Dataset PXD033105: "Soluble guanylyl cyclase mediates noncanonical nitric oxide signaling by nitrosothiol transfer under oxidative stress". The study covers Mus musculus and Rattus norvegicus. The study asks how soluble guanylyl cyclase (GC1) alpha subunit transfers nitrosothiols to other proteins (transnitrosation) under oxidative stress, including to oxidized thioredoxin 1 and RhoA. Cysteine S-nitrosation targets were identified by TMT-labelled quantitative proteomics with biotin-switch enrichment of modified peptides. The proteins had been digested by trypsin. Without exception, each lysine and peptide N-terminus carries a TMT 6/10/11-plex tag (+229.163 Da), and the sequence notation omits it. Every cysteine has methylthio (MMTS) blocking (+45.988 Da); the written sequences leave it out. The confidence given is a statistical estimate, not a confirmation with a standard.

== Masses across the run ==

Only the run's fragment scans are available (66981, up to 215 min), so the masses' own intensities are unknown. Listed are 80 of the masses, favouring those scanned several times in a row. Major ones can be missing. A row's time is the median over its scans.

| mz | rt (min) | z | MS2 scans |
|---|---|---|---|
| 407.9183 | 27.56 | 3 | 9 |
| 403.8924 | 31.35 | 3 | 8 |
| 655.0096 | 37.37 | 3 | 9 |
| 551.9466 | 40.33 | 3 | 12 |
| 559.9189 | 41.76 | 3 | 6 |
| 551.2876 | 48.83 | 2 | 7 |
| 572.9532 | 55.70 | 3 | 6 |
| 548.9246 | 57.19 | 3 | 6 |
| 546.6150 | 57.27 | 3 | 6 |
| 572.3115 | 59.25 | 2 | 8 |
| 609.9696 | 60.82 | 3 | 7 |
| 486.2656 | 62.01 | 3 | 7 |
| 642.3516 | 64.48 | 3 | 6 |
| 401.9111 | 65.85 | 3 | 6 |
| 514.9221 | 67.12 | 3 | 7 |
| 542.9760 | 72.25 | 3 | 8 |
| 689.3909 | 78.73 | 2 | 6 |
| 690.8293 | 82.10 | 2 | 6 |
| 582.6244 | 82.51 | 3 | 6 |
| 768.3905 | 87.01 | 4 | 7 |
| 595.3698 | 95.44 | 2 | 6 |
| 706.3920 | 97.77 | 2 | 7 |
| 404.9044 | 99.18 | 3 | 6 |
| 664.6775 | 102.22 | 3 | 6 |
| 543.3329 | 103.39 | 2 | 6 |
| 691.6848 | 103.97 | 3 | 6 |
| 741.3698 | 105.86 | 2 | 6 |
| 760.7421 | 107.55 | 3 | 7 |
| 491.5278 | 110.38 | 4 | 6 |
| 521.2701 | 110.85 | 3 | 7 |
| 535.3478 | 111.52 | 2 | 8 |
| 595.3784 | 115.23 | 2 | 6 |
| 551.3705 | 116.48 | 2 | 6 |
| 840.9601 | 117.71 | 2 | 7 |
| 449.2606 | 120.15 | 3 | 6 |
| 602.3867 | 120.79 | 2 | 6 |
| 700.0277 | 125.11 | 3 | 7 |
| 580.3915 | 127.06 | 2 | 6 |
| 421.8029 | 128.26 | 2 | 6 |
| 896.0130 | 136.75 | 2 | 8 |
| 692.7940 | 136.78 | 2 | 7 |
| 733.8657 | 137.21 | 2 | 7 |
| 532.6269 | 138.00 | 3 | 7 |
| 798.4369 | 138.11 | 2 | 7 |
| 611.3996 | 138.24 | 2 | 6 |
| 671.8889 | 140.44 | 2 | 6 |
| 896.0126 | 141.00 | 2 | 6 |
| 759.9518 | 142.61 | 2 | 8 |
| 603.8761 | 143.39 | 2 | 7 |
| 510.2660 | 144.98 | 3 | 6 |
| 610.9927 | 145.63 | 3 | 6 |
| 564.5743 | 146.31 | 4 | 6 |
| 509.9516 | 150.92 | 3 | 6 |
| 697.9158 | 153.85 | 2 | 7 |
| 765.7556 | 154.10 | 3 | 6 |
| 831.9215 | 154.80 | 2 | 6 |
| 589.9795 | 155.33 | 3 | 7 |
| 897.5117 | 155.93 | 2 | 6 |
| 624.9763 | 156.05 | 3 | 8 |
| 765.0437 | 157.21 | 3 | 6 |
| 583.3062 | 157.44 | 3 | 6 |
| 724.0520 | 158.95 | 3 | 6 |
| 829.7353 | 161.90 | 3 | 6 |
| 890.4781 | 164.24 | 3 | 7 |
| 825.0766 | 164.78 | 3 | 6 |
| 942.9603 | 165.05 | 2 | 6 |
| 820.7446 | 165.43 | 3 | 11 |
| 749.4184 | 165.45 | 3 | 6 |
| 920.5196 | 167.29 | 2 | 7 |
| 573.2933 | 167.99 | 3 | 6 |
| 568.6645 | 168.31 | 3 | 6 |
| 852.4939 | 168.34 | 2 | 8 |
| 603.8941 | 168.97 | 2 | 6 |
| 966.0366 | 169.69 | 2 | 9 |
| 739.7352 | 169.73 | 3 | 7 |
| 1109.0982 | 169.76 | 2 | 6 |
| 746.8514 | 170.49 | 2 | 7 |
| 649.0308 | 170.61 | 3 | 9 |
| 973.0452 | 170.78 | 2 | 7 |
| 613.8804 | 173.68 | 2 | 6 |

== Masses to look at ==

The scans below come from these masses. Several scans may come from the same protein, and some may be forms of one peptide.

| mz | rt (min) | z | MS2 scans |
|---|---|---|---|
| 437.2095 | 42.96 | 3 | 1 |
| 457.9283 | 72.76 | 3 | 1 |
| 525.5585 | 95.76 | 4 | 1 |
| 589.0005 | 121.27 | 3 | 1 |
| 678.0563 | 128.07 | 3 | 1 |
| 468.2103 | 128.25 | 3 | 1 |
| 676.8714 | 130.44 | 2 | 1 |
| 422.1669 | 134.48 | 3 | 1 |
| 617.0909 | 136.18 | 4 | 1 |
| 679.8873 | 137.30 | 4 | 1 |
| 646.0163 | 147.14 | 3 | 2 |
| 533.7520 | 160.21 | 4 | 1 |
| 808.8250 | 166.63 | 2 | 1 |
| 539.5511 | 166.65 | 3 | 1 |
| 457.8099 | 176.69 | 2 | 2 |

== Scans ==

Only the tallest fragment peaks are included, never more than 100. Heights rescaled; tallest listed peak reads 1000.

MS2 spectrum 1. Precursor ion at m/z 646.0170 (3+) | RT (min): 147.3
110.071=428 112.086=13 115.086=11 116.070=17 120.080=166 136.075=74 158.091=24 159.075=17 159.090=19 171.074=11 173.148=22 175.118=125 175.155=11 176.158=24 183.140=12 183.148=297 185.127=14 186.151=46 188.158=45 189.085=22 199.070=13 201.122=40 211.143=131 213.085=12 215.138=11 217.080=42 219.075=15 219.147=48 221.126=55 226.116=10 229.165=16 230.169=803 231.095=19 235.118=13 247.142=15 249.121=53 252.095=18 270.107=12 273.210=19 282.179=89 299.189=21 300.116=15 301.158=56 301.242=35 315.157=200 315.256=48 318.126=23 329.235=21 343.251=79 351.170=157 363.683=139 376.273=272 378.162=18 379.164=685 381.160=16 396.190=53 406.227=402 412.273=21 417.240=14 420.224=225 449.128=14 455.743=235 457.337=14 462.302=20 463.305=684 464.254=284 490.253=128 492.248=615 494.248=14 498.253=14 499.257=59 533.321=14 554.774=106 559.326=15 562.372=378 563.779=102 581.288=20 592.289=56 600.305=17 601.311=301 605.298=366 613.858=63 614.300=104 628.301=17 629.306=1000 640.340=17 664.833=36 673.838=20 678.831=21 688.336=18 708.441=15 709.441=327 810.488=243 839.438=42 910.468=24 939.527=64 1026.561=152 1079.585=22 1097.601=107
Assignments: [(110.07, "imm(H)"), (120.08, "imm(F)"), (159.08, "internal AS"), (183.15, "internal PL-CO"), (185.13, "internal LA"), (189.09, "internal SE-CO"), (199.07, "internal SE-H2O"), (211.14, "internal PL"), (213.09, "internal ET-H2O"), (217.08, "internal SE"), (219.15, "internal FV-CO"), (221.13, "internal TF-CO"), (230.17, "intact tag"), (231.10, "internal ET"), (235.12, "internal HP"), (247.14, "internal FV"), (249.12, "internal TF"), (282.18, "internal PLA"), (300.12, "internal SET-H2O"), (315.16, "b3 2+"), (318.13, "internal SET"), (351.17, "a1"), (363.68, "b4 2+"), (376.27, "y1"), (378.16, "internal ETF"), (379.16, "b1"), (420.22, "b5 2+"), (455.74, "b6 2+"), (463.31, "y2"), (464.25, "a2"), (490.25, "b7-H2O 2+"), (492.25, "b2"), (498.25, "internal PLASE"), (499.26, "b7 2+"), (554.77, "b8-H2O 2+"), (562.37, "y3"), (563.78, "b8 2+"), (601.31, "a3"), (605.30, "b9-H2O 2+"), (614.30, "b9 2+"), (629.31, "b3"), (640.34, "parent-NH3 3+"), (678.83, "b10-H2O 2+"), (709.44, "y4"), (810.49, "y5"), (839.44, "b5"), (939.53, "y6"), (1026.56, "y7"), (1079.59, "y8-H2O"), (1097.60, "y8")]
Possible peptides:
#1 CLHPLASETFVSK: secure
Protein: Four and a half LIM domains protein 1 (Fhl1, Q9WUH4, Rattus norvegicus)

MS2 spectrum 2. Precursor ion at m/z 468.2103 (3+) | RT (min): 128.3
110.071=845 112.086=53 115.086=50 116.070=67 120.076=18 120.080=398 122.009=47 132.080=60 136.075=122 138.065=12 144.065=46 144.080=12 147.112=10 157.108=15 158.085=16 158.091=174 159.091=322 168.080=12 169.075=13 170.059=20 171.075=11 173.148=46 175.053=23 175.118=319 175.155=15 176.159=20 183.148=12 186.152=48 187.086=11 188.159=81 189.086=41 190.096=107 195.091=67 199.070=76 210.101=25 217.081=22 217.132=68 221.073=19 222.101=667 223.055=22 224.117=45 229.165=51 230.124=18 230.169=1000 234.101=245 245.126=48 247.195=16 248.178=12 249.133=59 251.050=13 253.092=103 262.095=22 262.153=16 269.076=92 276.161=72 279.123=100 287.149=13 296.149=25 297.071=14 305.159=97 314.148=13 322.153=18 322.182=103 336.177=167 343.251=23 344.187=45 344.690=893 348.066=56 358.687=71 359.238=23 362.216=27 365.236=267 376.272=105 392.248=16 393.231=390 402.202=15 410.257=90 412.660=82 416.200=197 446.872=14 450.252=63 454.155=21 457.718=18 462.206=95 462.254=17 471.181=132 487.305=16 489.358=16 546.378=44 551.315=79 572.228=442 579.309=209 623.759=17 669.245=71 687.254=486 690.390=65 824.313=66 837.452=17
Assignments: [(110.07, "imm(H)"), (112.09, "imm(R-NH3)"), (120.08, "imm(F)"), (136.08, "imm(Y)"), (157.11, "y1-H2O"), (158.09, "y1-NH3"), (159.09, "imm(W)"), (175.12, "y1"), (189.09, "internal DT-CO"), (199.07, "internal DT-H2O"), (217.08, "internal DT"), (223.06, "internal TC-CO"), (230.17, "intact tag"), (251.05, "internal TC"), (253.09, "internal HD"), (269.08, "internal CF-CO"), (297.07, "internal CF"), (305.16, "y2-NH3"), (322.18, "y2"), (358.69, "b3 2+"), (365.24, "a1"), (393.23, "b1"), (412.66, "y6 2+"), (416.20, "b4 2+"), (454.16, "y3-NH3"), (457.72, "b5-H2O 2+"), (462.21, "parent-H2O 3+"), (471.18, "y3"), (551.32, "a2"), (572.23, "y4"), (579.31, "b2"), (669.25, "y5-H2O"), (687.25, "y5"), (824.31, "y6")]
Possible peptides:
#1 YWHDTCFR: secure
Protein: Four and a half LIM domains protein 1 (Fhl1, Q9WUH4, Rattus norvegicus)

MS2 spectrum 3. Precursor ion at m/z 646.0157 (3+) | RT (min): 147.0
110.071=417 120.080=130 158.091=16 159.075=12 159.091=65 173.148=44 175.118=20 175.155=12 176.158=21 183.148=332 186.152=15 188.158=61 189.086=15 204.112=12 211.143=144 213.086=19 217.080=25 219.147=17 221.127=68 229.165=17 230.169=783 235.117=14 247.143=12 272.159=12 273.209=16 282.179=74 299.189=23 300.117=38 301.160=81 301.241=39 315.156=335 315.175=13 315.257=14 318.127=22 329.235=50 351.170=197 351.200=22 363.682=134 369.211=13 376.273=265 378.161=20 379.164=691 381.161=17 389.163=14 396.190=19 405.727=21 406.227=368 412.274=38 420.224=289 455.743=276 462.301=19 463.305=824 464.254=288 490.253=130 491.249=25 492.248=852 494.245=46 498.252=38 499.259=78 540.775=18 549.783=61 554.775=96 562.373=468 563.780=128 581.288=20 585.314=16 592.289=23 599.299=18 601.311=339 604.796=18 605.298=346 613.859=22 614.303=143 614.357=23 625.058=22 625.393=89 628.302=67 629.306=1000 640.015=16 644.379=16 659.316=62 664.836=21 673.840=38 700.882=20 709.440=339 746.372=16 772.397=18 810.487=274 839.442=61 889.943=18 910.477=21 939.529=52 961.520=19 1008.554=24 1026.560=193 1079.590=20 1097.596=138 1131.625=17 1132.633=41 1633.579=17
Same precursor as scan 1 and at about the same time. Shared peaks include scan 1's y1, y2, y3, y4, y5, y6, y7 and y8.
Assignments: [(110.07, "imm(H)"), (120.08, "imm(F)"), (159.08, "internal AS"), (183.15, "internal PL-CO"), (189.09, "internal SE-CO"), (211.14, "internal PL"), (217.08, "internal SE"), (219.15, "internal FV-CO"), (230.17, "intact tag"), (235.12, "internal HP"), (247.14, "internal FV"), (272.16, "internal LAS"), (282.18, "internal PLA"), (300.12, "internal SET-H2O"), (315.16, "b3 2+"), (318.13, "internal SET"), (351.17, "a1"), (363.68, "b4 2+"), (369.21, "internal PLAS"), (376.27, "y1"), (378.16, "internal ETF"), (379.16, "b1"), (389.16, "internal ASET"), (420.22, "b5 2+"), (455.74, "b6 2+"), (463.31, "y2"), (464.25, "a2"), (490.25, "b7-H2O 2+"), (492.25, "b2"), (498.25, "internal PLASE"), (499.26, "b7 2+"), (554.78, "b8-H2O 2+"), (562.37, "y3"), (563.78, "b8 2+"), (599.30, "internal PLASET"), (601.31, "a3"), (605.30, "b9-H2O 2+"), (614.30, "b9 2+"), (629.31, "b3"), (640.02, "parent-H2O 3+"), (709.44, "y4"), (810.49, "y5"), (839.44, "b5"), (910.48, "b6"), (939.53, "y6"), (1008.55, "y7-H2O"), (1026.56, "y7"), (1079.59, "y8-H2O"), (1097.60, "y8")]
Possible peptides:
#1 CLHPLASETFVSK: secure
Protein: Four and a half LIM domains protein 1 (Fhl1, Q9WUH4, Rattus norvegicus)

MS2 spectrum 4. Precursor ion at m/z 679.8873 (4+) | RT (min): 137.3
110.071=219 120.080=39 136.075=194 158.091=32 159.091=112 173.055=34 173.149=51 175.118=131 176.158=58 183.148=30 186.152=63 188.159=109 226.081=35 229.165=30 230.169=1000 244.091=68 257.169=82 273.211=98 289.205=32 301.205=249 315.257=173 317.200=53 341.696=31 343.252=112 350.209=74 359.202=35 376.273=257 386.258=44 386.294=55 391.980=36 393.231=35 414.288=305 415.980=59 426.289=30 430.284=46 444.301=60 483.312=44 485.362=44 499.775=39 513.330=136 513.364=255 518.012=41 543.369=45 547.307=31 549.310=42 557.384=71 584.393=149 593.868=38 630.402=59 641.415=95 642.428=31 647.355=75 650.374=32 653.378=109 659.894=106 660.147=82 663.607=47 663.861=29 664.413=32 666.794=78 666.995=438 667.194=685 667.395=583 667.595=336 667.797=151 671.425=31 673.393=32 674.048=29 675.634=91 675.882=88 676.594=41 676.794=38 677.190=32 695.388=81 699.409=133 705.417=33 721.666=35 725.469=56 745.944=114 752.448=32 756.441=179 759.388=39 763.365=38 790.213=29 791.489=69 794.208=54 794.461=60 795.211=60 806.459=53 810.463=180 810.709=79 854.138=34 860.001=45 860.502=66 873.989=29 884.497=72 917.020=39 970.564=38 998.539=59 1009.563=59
Assignments: [(110.07, "imm(H)"), (136.08, "imm(Y)"), (159.09, "imm(W)"), (230.17, "intact tag"), (244.09, "internal AGD"), (257.17, "y2 2+"), (273.21, "a1"), (301.21, "b1"), (341.70, "y3-NH3 2+"), (350.21, "y3 2+"), (376.27, "y1"), (386.29, "a2"), (414.29, "b2"), (485.36, "a3"), (513.33, "y2"), (584.39, "b4"), (641.42, "b5"), (664.41, "y7 2+"), (675.63, "parent-NH3 4+"), (675.88, "parent-NH3 4+ isotope"), (699.41, "y3"), (745.94, "y8 2+"), (756.44, "b6"), (810.46, "y9 2+"), (860.00, "y10 2+"), (860.50, "y10 2+ isotope"), (873.99, "b12 2+"), (884.50, "b7"), (917.02, "y11 2+"), (970.56, "y6"), (998.54, "b8"), (1009.56, "b15 2+")]
Possible peptides:
#1 AIVAGDQNVEYKGTIWHK: secure
Protein: Four and a half LIM domains protein 1 (Fhl1, Q9WUH4, Rattus norvegicus)

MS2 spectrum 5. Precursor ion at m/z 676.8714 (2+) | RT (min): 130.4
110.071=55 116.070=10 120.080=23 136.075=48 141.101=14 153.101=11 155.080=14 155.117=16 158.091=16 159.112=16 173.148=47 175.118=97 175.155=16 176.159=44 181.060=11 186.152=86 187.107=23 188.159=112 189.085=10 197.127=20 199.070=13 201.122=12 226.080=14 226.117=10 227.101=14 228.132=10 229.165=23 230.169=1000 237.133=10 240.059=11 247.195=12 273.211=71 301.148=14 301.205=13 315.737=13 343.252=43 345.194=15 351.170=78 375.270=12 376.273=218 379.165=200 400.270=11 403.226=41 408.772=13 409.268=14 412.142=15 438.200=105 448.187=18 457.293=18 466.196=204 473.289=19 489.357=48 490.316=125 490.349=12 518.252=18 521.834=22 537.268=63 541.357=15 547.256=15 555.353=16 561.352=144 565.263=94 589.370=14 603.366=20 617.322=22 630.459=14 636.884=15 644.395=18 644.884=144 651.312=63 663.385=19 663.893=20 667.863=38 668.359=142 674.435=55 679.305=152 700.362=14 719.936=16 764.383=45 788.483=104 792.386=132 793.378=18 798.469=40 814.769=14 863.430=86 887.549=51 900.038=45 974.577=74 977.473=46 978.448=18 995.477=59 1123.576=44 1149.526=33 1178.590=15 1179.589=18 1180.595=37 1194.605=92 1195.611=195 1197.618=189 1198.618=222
Assignments: [(230.17, "intact tag"), (301.15, "internal SVN"), (351.17, "a1"), (376.27, "y1"), (379.17, "b1"), (438.20, "a2"), (448.19, "b2-H2O"), (466.20, "b2"), (473.29, "y2-NH3"), (490.32, "y2"), (537.27, "a3"), (547.26, "b3-H2O"), (561.35, "y3"), (565.26, "b3"), (651.31, "a4"), (667.86, "parent-H2O 2+"), (668.36, "parent-NH3 2+"), (674.44, "y4"), (679.31, "b4"), (788.48, "y5"), (792.39, "b5"), (863.43, "b6"), (887.55, "y6"), (974.58, "y7"), (977.47, "b7")]
Possible peptides:
#1 CSVNLANK: secure
Protein: Four and a half LIM domains protein 1 (Fhl1, Q9WUH4, Rattus norvegicus)

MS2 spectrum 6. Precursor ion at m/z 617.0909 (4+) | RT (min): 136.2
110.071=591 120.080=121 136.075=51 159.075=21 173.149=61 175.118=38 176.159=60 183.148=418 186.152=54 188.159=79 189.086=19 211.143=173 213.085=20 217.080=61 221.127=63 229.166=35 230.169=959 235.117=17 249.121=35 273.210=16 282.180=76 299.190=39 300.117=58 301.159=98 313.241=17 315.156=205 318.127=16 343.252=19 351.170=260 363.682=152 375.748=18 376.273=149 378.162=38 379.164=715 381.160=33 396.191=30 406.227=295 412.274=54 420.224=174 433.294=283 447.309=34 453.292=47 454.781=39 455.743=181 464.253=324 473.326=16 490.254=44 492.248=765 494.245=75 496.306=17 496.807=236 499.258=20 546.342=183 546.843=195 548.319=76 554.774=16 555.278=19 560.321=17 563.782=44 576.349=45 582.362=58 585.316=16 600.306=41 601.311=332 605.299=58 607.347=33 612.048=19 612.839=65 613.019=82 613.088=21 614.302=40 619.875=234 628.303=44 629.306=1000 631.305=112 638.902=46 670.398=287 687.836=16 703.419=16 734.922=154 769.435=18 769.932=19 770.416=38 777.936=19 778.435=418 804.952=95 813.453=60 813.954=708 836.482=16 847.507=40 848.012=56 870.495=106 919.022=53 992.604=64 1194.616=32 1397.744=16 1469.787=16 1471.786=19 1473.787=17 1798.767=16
Relative to scan 1, this peptide measures about 529.31 Da heavier. Shared peaks include that scan's b3 2+, b4 2+, b5 2+, b6 2+, b7 2+, b8 2+, b9 2+ and y1. Moved by the same mass: that scan's y2 to 992.60 (y5 here).
Assignments: [(110.07, "imm(H)"), (120.08, "imm(F)"), (159.08, "internal AS"), (183.15, "internal PL-CO"), (189.09, "internal SE-CO"), (211.14, "internal PL"), (217.08, "internal SE"), (221.13, "internal TF-CO"), (230.17, "intact tag"), (235.12, "internal HP"), (249.12, "internal TF"), (282.18, "internal PLA"), (300.12, "internal SET-H2O"), (315.16, "b3 2+"), (318.13, "internal SET"), (351.17, "a1"), (363.68, "b4 2+"), (376.27, "y1"), (378.16, "internal ETF"), (379.16, "b1"), (420.22, "b5 2+"), (433.29, "y2"), (453.29, "y4 2+"), (455.74, "b6 2+"), (464.25, "a2"), (490.25, "b7-H2O 2+"), (492.25, "b2"), (496.81, "y5 2+"), (499.26, "b7 2+"), (546.34, "y6 2+"), (546.84, "y6 2+ isotope"), (548.32, "y3"), (554.77, "b8-H2O 2+"), (555.28, "b8-H2O 2+ isotope"), (560.32, "internal SKD"), (563.78, "b8 2+"), (601.31, "a3"), (605.30, "b9-H2O 2+"), (613.02, "y13 3+"), (614.30, "b9 2+"), (619.88, "y7 2+"), (629.31, "b3"), (670.40, "y8 2+"), (687.84, "b10 2+"), (734.92, "y9 2+"), (769.44, "y10-H2O 2+"), (769.93, "y10-H2O 2+ isotope"), (778.44, "y10 2+"), (804.95, "y11-H2O 2+"), (813.95, "y11 2+"), (870.50, "y12 2+"), (919.02, "y13 2+"), (992.60, "y5")]
Possible peptides:
#1 CLHPLASETFVSKDGK: secure
Protein: Four and a half LIM domains protein 1 (Fhl1, Q9WUH4, Rattus norvegicus)

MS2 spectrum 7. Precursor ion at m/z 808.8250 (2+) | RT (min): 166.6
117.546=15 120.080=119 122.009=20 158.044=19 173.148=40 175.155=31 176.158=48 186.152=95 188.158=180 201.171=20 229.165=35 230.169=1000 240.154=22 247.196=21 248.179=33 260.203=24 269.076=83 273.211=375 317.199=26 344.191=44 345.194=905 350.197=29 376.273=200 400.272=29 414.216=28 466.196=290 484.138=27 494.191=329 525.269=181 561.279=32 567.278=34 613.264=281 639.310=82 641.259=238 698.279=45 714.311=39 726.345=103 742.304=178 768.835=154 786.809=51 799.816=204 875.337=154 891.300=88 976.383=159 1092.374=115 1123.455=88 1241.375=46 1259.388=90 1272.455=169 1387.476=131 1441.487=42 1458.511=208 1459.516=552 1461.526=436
Assignments: [(120.08, "imm(F)"), (230.17, "intact tag"), (317.20, "a1"), (345.19, "b1"), (376.27, "y1"), (466.20, "a2"), (494.19, "b2"), (525.27, "y2"), (613.26, "a3"), (639.31, "y3"), (641.26, "b3"), (714.31, "a4"), (726.35, "y4"), (742.30, "b4"), (799.82, "parent-H2O 2+"), (875.34, "y5"), (891.30, "b5"), (976.38, "y6"), (1092.37, "b7"), (1123.46, "y7"), (1241.38, "b8"), (1272.46, "y8")]
Possible peptides:
#1 DCFTCSNCK: secure
Protein: Four and a half LIM domains protein 1 (Fhl1, Q9WUH4, Rattus norvegicus)

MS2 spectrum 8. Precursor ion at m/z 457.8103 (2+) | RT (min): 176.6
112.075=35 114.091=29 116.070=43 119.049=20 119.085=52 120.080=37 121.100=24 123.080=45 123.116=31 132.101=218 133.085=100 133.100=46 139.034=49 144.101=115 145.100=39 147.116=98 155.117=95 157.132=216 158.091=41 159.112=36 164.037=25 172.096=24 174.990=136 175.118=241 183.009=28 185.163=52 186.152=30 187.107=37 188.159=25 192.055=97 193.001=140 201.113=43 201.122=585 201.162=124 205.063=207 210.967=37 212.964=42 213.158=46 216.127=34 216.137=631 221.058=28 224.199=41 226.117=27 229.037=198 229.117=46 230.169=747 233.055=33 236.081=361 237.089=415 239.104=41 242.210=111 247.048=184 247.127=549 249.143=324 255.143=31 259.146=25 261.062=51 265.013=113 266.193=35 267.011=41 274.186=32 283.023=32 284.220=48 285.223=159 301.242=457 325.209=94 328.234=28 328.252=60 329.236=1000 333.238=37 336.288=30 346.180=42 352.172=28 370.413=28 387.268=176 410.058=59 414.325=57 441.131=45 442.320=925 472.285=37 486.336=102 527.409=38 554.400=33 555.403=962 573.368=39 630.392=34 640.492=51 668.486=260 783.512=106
Assignments: no ion series assigned
Possible peptides: unidentified

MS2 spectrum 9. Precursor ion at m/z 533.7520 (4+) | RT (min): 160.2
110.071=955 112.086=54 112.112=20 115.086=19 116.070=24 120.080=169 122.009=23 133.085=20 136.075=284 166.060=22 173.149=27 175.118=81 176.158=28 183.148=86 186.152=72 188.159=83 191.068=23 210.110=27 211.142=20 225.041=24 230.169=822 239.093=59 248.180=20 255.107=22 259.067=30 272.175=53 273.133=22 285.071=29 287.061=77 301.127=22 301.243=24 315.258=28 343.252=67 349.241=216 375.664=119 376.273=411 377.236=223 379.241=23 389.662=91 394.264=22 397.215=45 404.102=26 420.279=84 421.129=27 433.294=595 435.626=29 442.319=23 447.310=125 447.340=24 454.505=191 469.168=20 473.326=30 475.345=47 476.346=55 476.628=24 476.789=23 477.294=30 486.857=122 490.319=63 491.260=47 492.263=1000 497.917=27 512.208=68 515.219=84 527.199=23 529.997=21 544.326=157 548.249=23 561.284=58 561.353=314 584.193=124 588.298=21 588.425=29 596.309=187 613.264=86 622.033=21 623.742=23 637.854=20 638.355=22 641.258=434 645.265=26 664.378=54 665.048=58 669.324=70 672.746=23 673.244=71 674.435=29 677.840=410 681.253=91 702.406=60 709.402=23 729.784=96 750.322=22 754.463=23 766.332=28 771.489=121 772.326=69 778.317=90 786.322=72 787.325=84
Assignments: [(110.07, "imm(H)"), (112.09, "imm(R-NH3)"), (120.08, "imm(F)"), (136.08, "imm(Y)"), (183.15, "internal PL-CO"), (211.14, "internal PL"), (230.17, "intact tag"), (259.07, "internal CH-CO"), (273.13, "internal HY-CO"), (287.06, "internal CH"), (301.13, "internal HY"), (349.24, "a1"), (376.27, "y1"), (377.24, "b1"), (389.66, "b4 2+"), (421.13, "internal CRD"), (433.29, "y2"), (454.51, "b8 3+"), (469.17, "internal YCR"), (486.86, "b9 3+"), (492.26, "b2"), (497.92, "y10 3+"), (544.33, "y3-NH3"), (561.35, "y3"), (584.19, "internal YCRD"), (596.31, "y8 2+"), (613.26, "a3"), (623.74, "b7 2+"), (641.26, "b3"), (669.32, "y9-NH3 2+"), (672.75, "b8-NH3 2+"), (674.44, "y4"), (677.84, "y9 2+"), (681.25, "b8 2+"), (729.78, "b9 2+"), (750.32, "a4"), (754.46, "y5-NH3"), (771.49, "y5"), (778.32, "b4"), (786.32, "b10 2+")]
Possible peptides:
#1 FDCHYCRDPLQGK: secure
Protein: Four and a half LIM domains protein 1 (Fhl1, Q9WUH4, Rattus norvegicus)

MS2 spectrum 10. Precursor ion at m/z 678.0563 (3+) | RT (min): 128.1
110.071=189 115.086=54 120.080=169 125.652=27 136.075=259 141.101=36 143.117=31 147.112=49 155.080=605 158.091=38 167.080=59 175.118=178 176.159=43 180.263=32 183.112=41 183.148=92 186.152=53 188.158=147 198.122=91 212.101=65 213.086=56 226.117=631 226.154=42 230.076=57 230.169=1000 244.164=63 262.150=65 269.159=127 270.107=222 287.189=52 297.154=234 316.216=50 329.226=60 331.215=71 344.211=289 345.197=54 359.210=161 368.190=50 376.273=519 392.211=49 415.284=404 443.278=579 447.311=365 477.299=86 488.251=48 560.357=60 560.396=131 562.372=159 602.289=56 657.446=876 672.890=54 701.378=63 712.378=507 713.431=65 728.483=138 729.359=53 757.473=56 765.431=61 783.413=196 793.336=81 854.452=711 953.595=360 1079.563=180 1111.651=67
Assignments: [(155.08, "internal PG"), (226.12, "internal APG"), (230.17, "intact tag"), (270.11, "internal PGD"), (287.19, "b1"), (297.15, "internal AAPG"), (316.22, "a2"), (329.23, "y4 2+"), (344.21, "b2"), (376.27, "y1"), (415.28, "a3"), (443.28, "b3"), (447.31, "y2"), (477.30, "y8 2+"), (560.40, "y3"), (657.45, "y4"), (712.38, "b6"), (728.48, "y5"), (783.41, "b7"), (854.45, "b8"), (953.60, "y8"), (1079.56, "b11")]
Possible peptides:
#1 GGVPGDAAPGAPGAAPLAK: secure
Protein: Serine/threonine-protein kinase PLK1 (Plk1, Q62673, Rattus norvegicus)

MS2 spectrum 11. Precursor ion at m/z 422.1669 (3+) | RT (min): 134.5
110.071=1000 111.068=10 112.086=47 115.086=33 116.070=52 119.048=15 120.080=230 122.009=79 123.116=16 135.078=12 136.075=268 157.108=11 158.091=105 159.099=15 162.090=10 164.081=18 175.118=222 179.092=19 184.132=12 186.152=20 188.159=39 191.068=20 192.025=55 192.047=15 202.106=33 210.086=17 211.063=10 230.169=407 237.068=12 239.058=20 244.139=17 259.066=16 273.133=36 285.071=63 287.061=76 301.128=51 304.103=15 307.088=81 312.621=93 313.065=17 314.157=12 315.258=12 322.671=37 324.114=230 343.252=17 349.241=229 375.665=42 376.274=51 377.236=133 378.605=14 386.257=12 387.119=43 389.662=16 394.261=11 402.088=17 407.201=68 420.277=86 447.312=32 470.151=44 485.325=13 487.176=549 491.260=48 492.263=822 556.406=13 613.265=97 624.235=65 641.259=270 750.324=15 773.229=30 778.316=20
Relative to scan 9, the neutral mass is about 867.50 Da lighter. The peaks in common include scan 9's b1, b2, b3, b4 and b4 2+.
Assignments: [(110.07, "imm(H)"), (112.09, "imm(R-NH3)"), (120.08, "imm(F)"), (136.08, "imm(Y)"), (157.11, "y1-H2O"), (158.09, "y1-NH3"), (175.12, "y1"), (230.17, "intact tag"), (259.07, "internal CH-CO"), (273.13, "internal HY-CO"), (285.07, "internal YC-CO"), (287.06, "internal CH"), (301.13, "internal HY"), (307.09, "y2-NH3"), (312.62, "y4 2+"), (313.07, "internal YC"), (324.11, "y2"), (349.24, "a1"), (377.24, "b1"), (378.61, "y5-NH3 2+"), (387.12, "y5 2+"), (389.66, "b4 2+"), (402.09, "internal DCH"), (470.15, "y3-NH3"), (487.18, "y3"), (492.26, "b2"), (613.27, "a3"), (624.24, "y4"), (641.26, "b3"), (750.32, "a4"), (773.23, "y5"), (778.32, "b4")]
Possible peptides:
#1 FDCHYCR: secure
Protein: Four and a half LIM domains protein 1 (Fhl1, Q9WUH4, Rattus norvegicus)

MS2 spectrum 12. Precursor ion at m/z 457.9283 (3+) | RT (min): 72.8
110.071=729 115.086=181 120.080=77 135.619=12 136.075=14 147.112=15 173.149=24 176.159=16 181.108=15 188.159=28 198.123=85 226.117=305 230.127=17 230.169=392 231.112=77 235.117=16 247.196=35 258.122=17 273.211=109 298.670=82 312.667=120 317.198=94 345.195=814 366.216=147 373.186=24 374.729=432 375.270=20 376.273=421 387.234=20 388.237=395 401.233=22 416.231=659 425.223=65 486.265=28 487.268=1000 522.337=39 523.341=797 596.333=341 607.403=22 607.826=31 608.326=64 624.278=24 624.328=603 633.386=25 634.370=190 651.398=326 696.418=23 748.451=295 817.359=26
Assignments: [(110.07, "imm(H)"), (120.08, "imm(F)"), (198.12, "internal PQ-CO"), (226.12, "internal PQ"), (230.17, "intact tag"), (235.12, "internal HP"), (312.67, "b4 2+"), (317.20, "a1"), (345.20, "b1"), (366.22, "y4-NH3 2+"), (373.19, "internal PQF"), (374.73, "y4 2+"), (376.27, "y1"), (388.24, "a2"), (416.23, "b2"), (425.22, "b6 2+"), (487.27, "b3"), (523.34, "y2"), (596.33, "a4"), (624.33, "b4"), (633.39, "y3-H2O"), (634.37, "y3-NH3"), (651.40, "y3"), (748.45, "y4")]
Possible peptides:
#1 DAAHPQFK: secure
Protein: Isochorismatase domain-containing protein 2 (Isoc2, Q5U3Z3, Rattus norvegicus) (or a close relative)

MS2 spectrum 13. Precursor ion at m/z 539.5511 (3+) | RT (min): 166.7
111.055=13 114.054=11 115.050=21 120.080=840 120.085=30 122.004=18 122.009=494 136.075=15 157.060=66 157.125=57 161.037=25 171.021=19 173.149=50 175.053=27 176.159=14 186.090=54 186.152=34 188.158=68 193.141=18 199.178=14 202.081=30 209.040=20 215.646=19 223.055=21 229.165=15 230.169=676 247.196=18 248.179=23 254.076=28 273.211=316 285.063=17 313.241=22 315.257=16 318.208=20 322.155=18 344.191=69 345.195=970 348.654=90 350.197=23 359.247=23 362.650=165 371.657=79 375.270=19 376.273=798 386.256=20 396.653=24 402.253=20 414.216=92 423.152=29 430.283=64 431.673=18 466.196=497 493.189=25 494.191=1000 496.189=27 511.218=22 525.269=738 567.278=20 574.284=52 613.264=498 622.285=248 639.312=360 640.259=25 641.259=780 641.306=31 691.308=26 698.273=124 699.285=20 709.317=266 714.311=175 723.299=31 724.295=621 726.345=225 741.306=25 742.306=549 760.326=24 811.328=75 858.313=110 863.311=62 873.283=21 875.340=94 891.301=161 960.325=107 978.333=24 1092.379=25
The same neutral mass as scan 7, at another charge and at about the same time. Recurring here: scan 7's b4, b5, b7, y1, y2, y3, y4 and y5.
Assignments: [(120.08, "imm(F)"), (202.08, "internal SN"), (230.17, "intact tag"), (345.20, "b1"), (359.25, "y1-NH3"), (376.27, "y1"), (466.20, "a2"), (494.19, "b2"), (525.27, "y2"), (613.26, "a3"), (622.29, "y3-NH3"), (639.31, "y3"), (641.26, "b3"), (709.32, "y4-NH3"), (714.31, "a4"), (724.30, "b4-H2O"), (726.35, "y4"), (742.31, "b4"), (858.31, "y5-NH3"), (863.31, "a5"), (873.28, "b5-H2O"), (875.34, "y5"), (891.30, "b5"), (960.33, "b6-H2O"), (978.33, "b6"), (1092.38, "b7")]
Possible peptides:
#1 DCFTCSNCK: secure
Protein: Four and a half LIM domains protein 1 (Fhl1, Q9WUH4, Rattus norvegicus)

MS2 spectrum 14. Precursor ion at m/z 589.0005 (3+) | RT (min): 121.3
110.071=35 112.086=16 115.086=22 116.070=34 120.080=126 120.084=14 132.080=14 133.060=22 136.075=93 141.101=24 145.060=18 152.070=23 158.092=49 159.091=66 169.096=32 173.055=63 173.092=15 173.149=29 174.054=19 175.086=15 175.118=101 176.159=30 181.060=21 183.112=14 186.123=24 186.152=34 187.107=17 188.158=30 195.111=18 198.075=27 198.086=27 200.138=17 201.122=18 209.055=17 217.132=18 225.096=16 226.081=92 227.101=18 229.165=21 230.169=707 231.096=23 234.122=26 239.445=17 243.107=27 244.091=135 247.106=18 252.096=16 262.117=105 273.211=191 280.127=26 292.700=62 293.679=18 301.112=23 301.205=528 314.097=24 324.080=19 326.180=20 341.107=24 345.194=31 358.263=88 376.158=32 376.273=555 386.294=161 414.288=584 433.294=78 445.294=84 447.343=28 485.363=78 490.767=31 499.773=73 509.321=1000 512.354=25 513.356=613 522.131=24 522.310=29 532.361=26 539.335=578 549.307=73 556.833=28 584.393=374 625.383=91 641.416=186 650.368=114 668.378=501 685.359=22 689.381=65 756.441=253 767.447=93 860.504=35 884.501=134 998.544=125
Relative to scan 4, this peptide measures about 951.54 Da lighter. The peaks in common include that scan's b1, b2, b4, b5, b6, b7, b8 and y1.
Assignments: [(136.08, "imm(Y)"), (145.06, "internal GD-CO"), (173.06, "internal GD"), (230.17, "intact tag"), (243.11, "internal QN"), (244.09, "internal DQ"), (273.21, "a1"), (301.11, "internal GDQ"), (301.21, "b1"), (326.18, "y3-NH3 2+"), (358.26, "y1-H2O"), (376.27, "y1"), (386.29, "a2"), (414.29, "b2"), (485.36, "a3"), (513.36, "b3"), (522.31, "y2-NH3"), (539.34, "y2"), (584.39, "b4"), (641.42, "b5"), (650.37, "y3-H2O"), (668.38, "y3"), (756.44, "b6"), (767.45, "y4"), (884.50, "b7"), (998.54, "b8")]
Possible peptides:
#1 AIVAGDQNVEYK: secure
Protein: Four and a half LIM domains protein 1 (Fhl1, Q9WUH4, Rattus norvegicus)

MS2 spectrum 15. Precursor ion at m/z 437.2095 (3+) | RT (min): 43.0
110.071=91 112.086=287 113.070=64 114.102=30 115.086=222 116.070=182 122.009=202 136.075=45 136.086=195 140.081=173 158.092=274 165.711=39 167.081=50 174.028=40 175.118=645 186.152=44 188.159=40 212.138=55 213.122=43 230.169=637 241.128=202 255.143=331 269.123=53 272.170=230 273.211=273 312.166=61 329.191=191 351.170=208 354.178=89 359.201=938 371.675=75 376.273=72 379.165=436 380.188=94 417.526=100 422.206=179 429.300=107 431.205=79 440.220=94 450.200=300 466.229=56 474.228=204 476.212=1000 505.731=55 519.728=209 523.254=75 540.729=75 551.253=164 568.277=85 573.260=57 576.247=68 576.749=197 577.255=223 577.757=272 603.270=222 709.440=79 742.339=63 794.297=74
Assignments: [(112.09, "imm(R-NH3)"), (158.09, "y1-NH3"), (175.12, "y1"), (230.17, "intact tag"), (255.14, "y2-NH3"), (272.17, "y2"), (329.19, "internal ATR"), (351.17, "a1"), (354.18, "b4 2+"), (359.20, "y3"), (371.68, "y6-NH3 2+"), (379.17, "b1"), (380.19, "y6 2+"), (422.21, "a2"), (431.21, "parent-H2O 3+"), (450.20, "b2"), (466.23, "y8 2+"), (474.23, "y4"), (476.21, "b6 2+"), (519.73, "b7 2+"), (523.25, "a3"), (551.25, "b3"), (603.27, "y5"), (742.34, "y6-NH3")]
Possible peptides:
#1 CATREDSPR: secure
Protein: Four and a half LIM domains protein 1 (Fhl1, Q9WUH4, Rattus norvegicus)

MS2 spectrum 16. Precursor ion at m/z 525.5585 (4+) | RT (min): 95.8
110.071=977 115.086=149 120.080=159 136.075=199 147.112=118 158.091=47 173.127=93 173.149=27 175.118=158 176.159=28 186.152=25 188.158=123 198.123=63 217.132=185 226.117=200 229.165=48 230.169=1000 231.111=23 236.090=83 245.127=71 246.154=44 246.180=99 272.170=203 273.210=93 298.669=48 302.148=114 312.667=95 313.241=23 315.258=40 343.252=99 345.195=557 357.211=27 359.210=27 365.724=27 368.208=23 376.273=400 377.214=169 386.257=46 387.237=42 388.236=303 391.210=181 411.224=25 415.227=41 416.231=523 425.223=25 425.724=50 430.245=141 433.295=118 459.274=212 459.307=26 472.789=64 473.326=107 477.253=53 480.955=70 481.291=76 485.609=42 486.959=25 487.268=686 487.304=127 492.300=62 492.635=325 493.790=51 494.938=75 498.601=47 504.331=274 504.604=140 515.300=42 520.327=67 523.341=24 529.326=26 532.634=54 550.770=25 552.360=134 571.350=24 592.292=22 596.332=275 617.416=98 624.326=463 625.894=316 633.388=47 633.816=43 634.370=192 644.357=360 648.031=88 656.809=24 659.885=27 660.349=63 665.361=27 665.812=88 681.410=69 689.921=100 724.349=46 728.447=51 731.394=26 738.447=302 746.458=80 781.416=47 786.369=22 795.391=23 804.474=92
Against scan 12, this peptide measures about 727.44 Da heavier. Recurring here: scan 12's b1, b2, b3, b4, b4 2+, b6 2+ and y1. Moved by the same mass, divided by the ion's charge: that scan's y4 2+ to 738.45 (y8 2+ here).
Assignments: [(110.07, "imm(H)"), (120.08, "imm(F)"), (198.12, "internal PQ-CO"), (226.12, "internal PQ"), (230.17, "intact tag"), (312.67, "b4 2+"), (345.20, "b1"), (376.27, "y1"), (388.24, "a2"), (416.23, "b2"), (425.22, "b6 2+"), (459.27, "a3"), (487.27, "b3"), (487.30, "y2-NH3"), (492.64, "y8 3+"), (494.94, "b9 3+"), (504.33, "y2"), (532.63, "b10 3+"), (552.36, "y5 2+"), (596.33, "a4"), (617.42, "y3"), (624.33, "b4"), (625.89, "y6 2+"), (633.39, "internal QFK"), (634.37, "internal FKE"), (681.41, "y7-NH3 2+"), (689.92, "y7 2+"), (728.45, "y4-H2O"), (738.45, "y8 2+"), (746.46, "y4")]
Possible peptides:
#1 DAAHPQFKEIQK: secure
Protein: Isochorismatase domain-containing protein 2 (Isoc2, Q5U3Z3, Rattus norvegicus) (or a close relative)

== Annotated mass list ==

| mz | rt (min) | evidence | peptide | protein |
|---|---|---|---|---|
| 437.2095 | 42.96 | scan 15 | CATREDSPR | Fhl1 |
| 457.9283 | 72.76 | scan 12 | DAAHPQFK | Isoc2 (or a close relative) |
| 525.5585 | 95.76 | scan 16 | DAAHPQFKEIQK | Isoc2 (or a close relative) |
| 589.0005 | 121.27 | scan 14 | AIVAGDQNVEYK | Fhl1 |
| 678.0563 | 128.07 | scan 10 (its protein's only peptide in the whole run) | GGVPGDAAPGAPGAAPLAK | Plk1 (rests on one peptide) |
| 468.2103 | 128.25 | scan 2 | YWHDTCFR | Fhl1 |
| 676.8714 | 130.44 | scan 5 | CSVNLANK | Fhl1 |
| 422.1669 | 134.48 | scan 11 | FDCHYCR | Fhl1 |
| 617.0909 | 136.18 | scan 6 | CLHPLASETFVSKDGK | Fhl1 |
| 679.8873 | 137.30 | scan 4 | AIVAGDQNVEYKGTIWHK | Fhl1 |
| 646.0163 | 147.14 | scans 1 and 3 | CLHPLASETFVSK | Fhl1 |
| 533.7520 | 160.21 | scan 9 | FDCHYCRDPLQGK | Fhl1 |
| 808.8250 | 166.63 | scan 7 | DCFTCSNCK | Fhl1 |
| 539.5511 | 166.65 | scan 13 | DCFTCSNCK | Fhl1 |
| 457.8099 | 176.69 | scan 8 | unknown | - |

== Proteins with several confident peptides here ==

- Scans 1, 2, 3, 4, 5, 6, 7, 9, 11, 13, 14 and 15: 10 peptides of Four and a half LIM domains protein 1 (Fhl1, Q9WUH4, Rattus norvegicus). These scans cover residues 5-17, 60-67, 71-86, 92-100, 107-133 and 255-262 of its 280 residues.
- Scans 12 and 16: 2 peptides of Isochorismatase domain-containing protein 2 (Isoc2, Q5U3Z3, Rattus norvegicus). These scans cover residues 171-182 of its 210 residues. Each could also come from a close relative.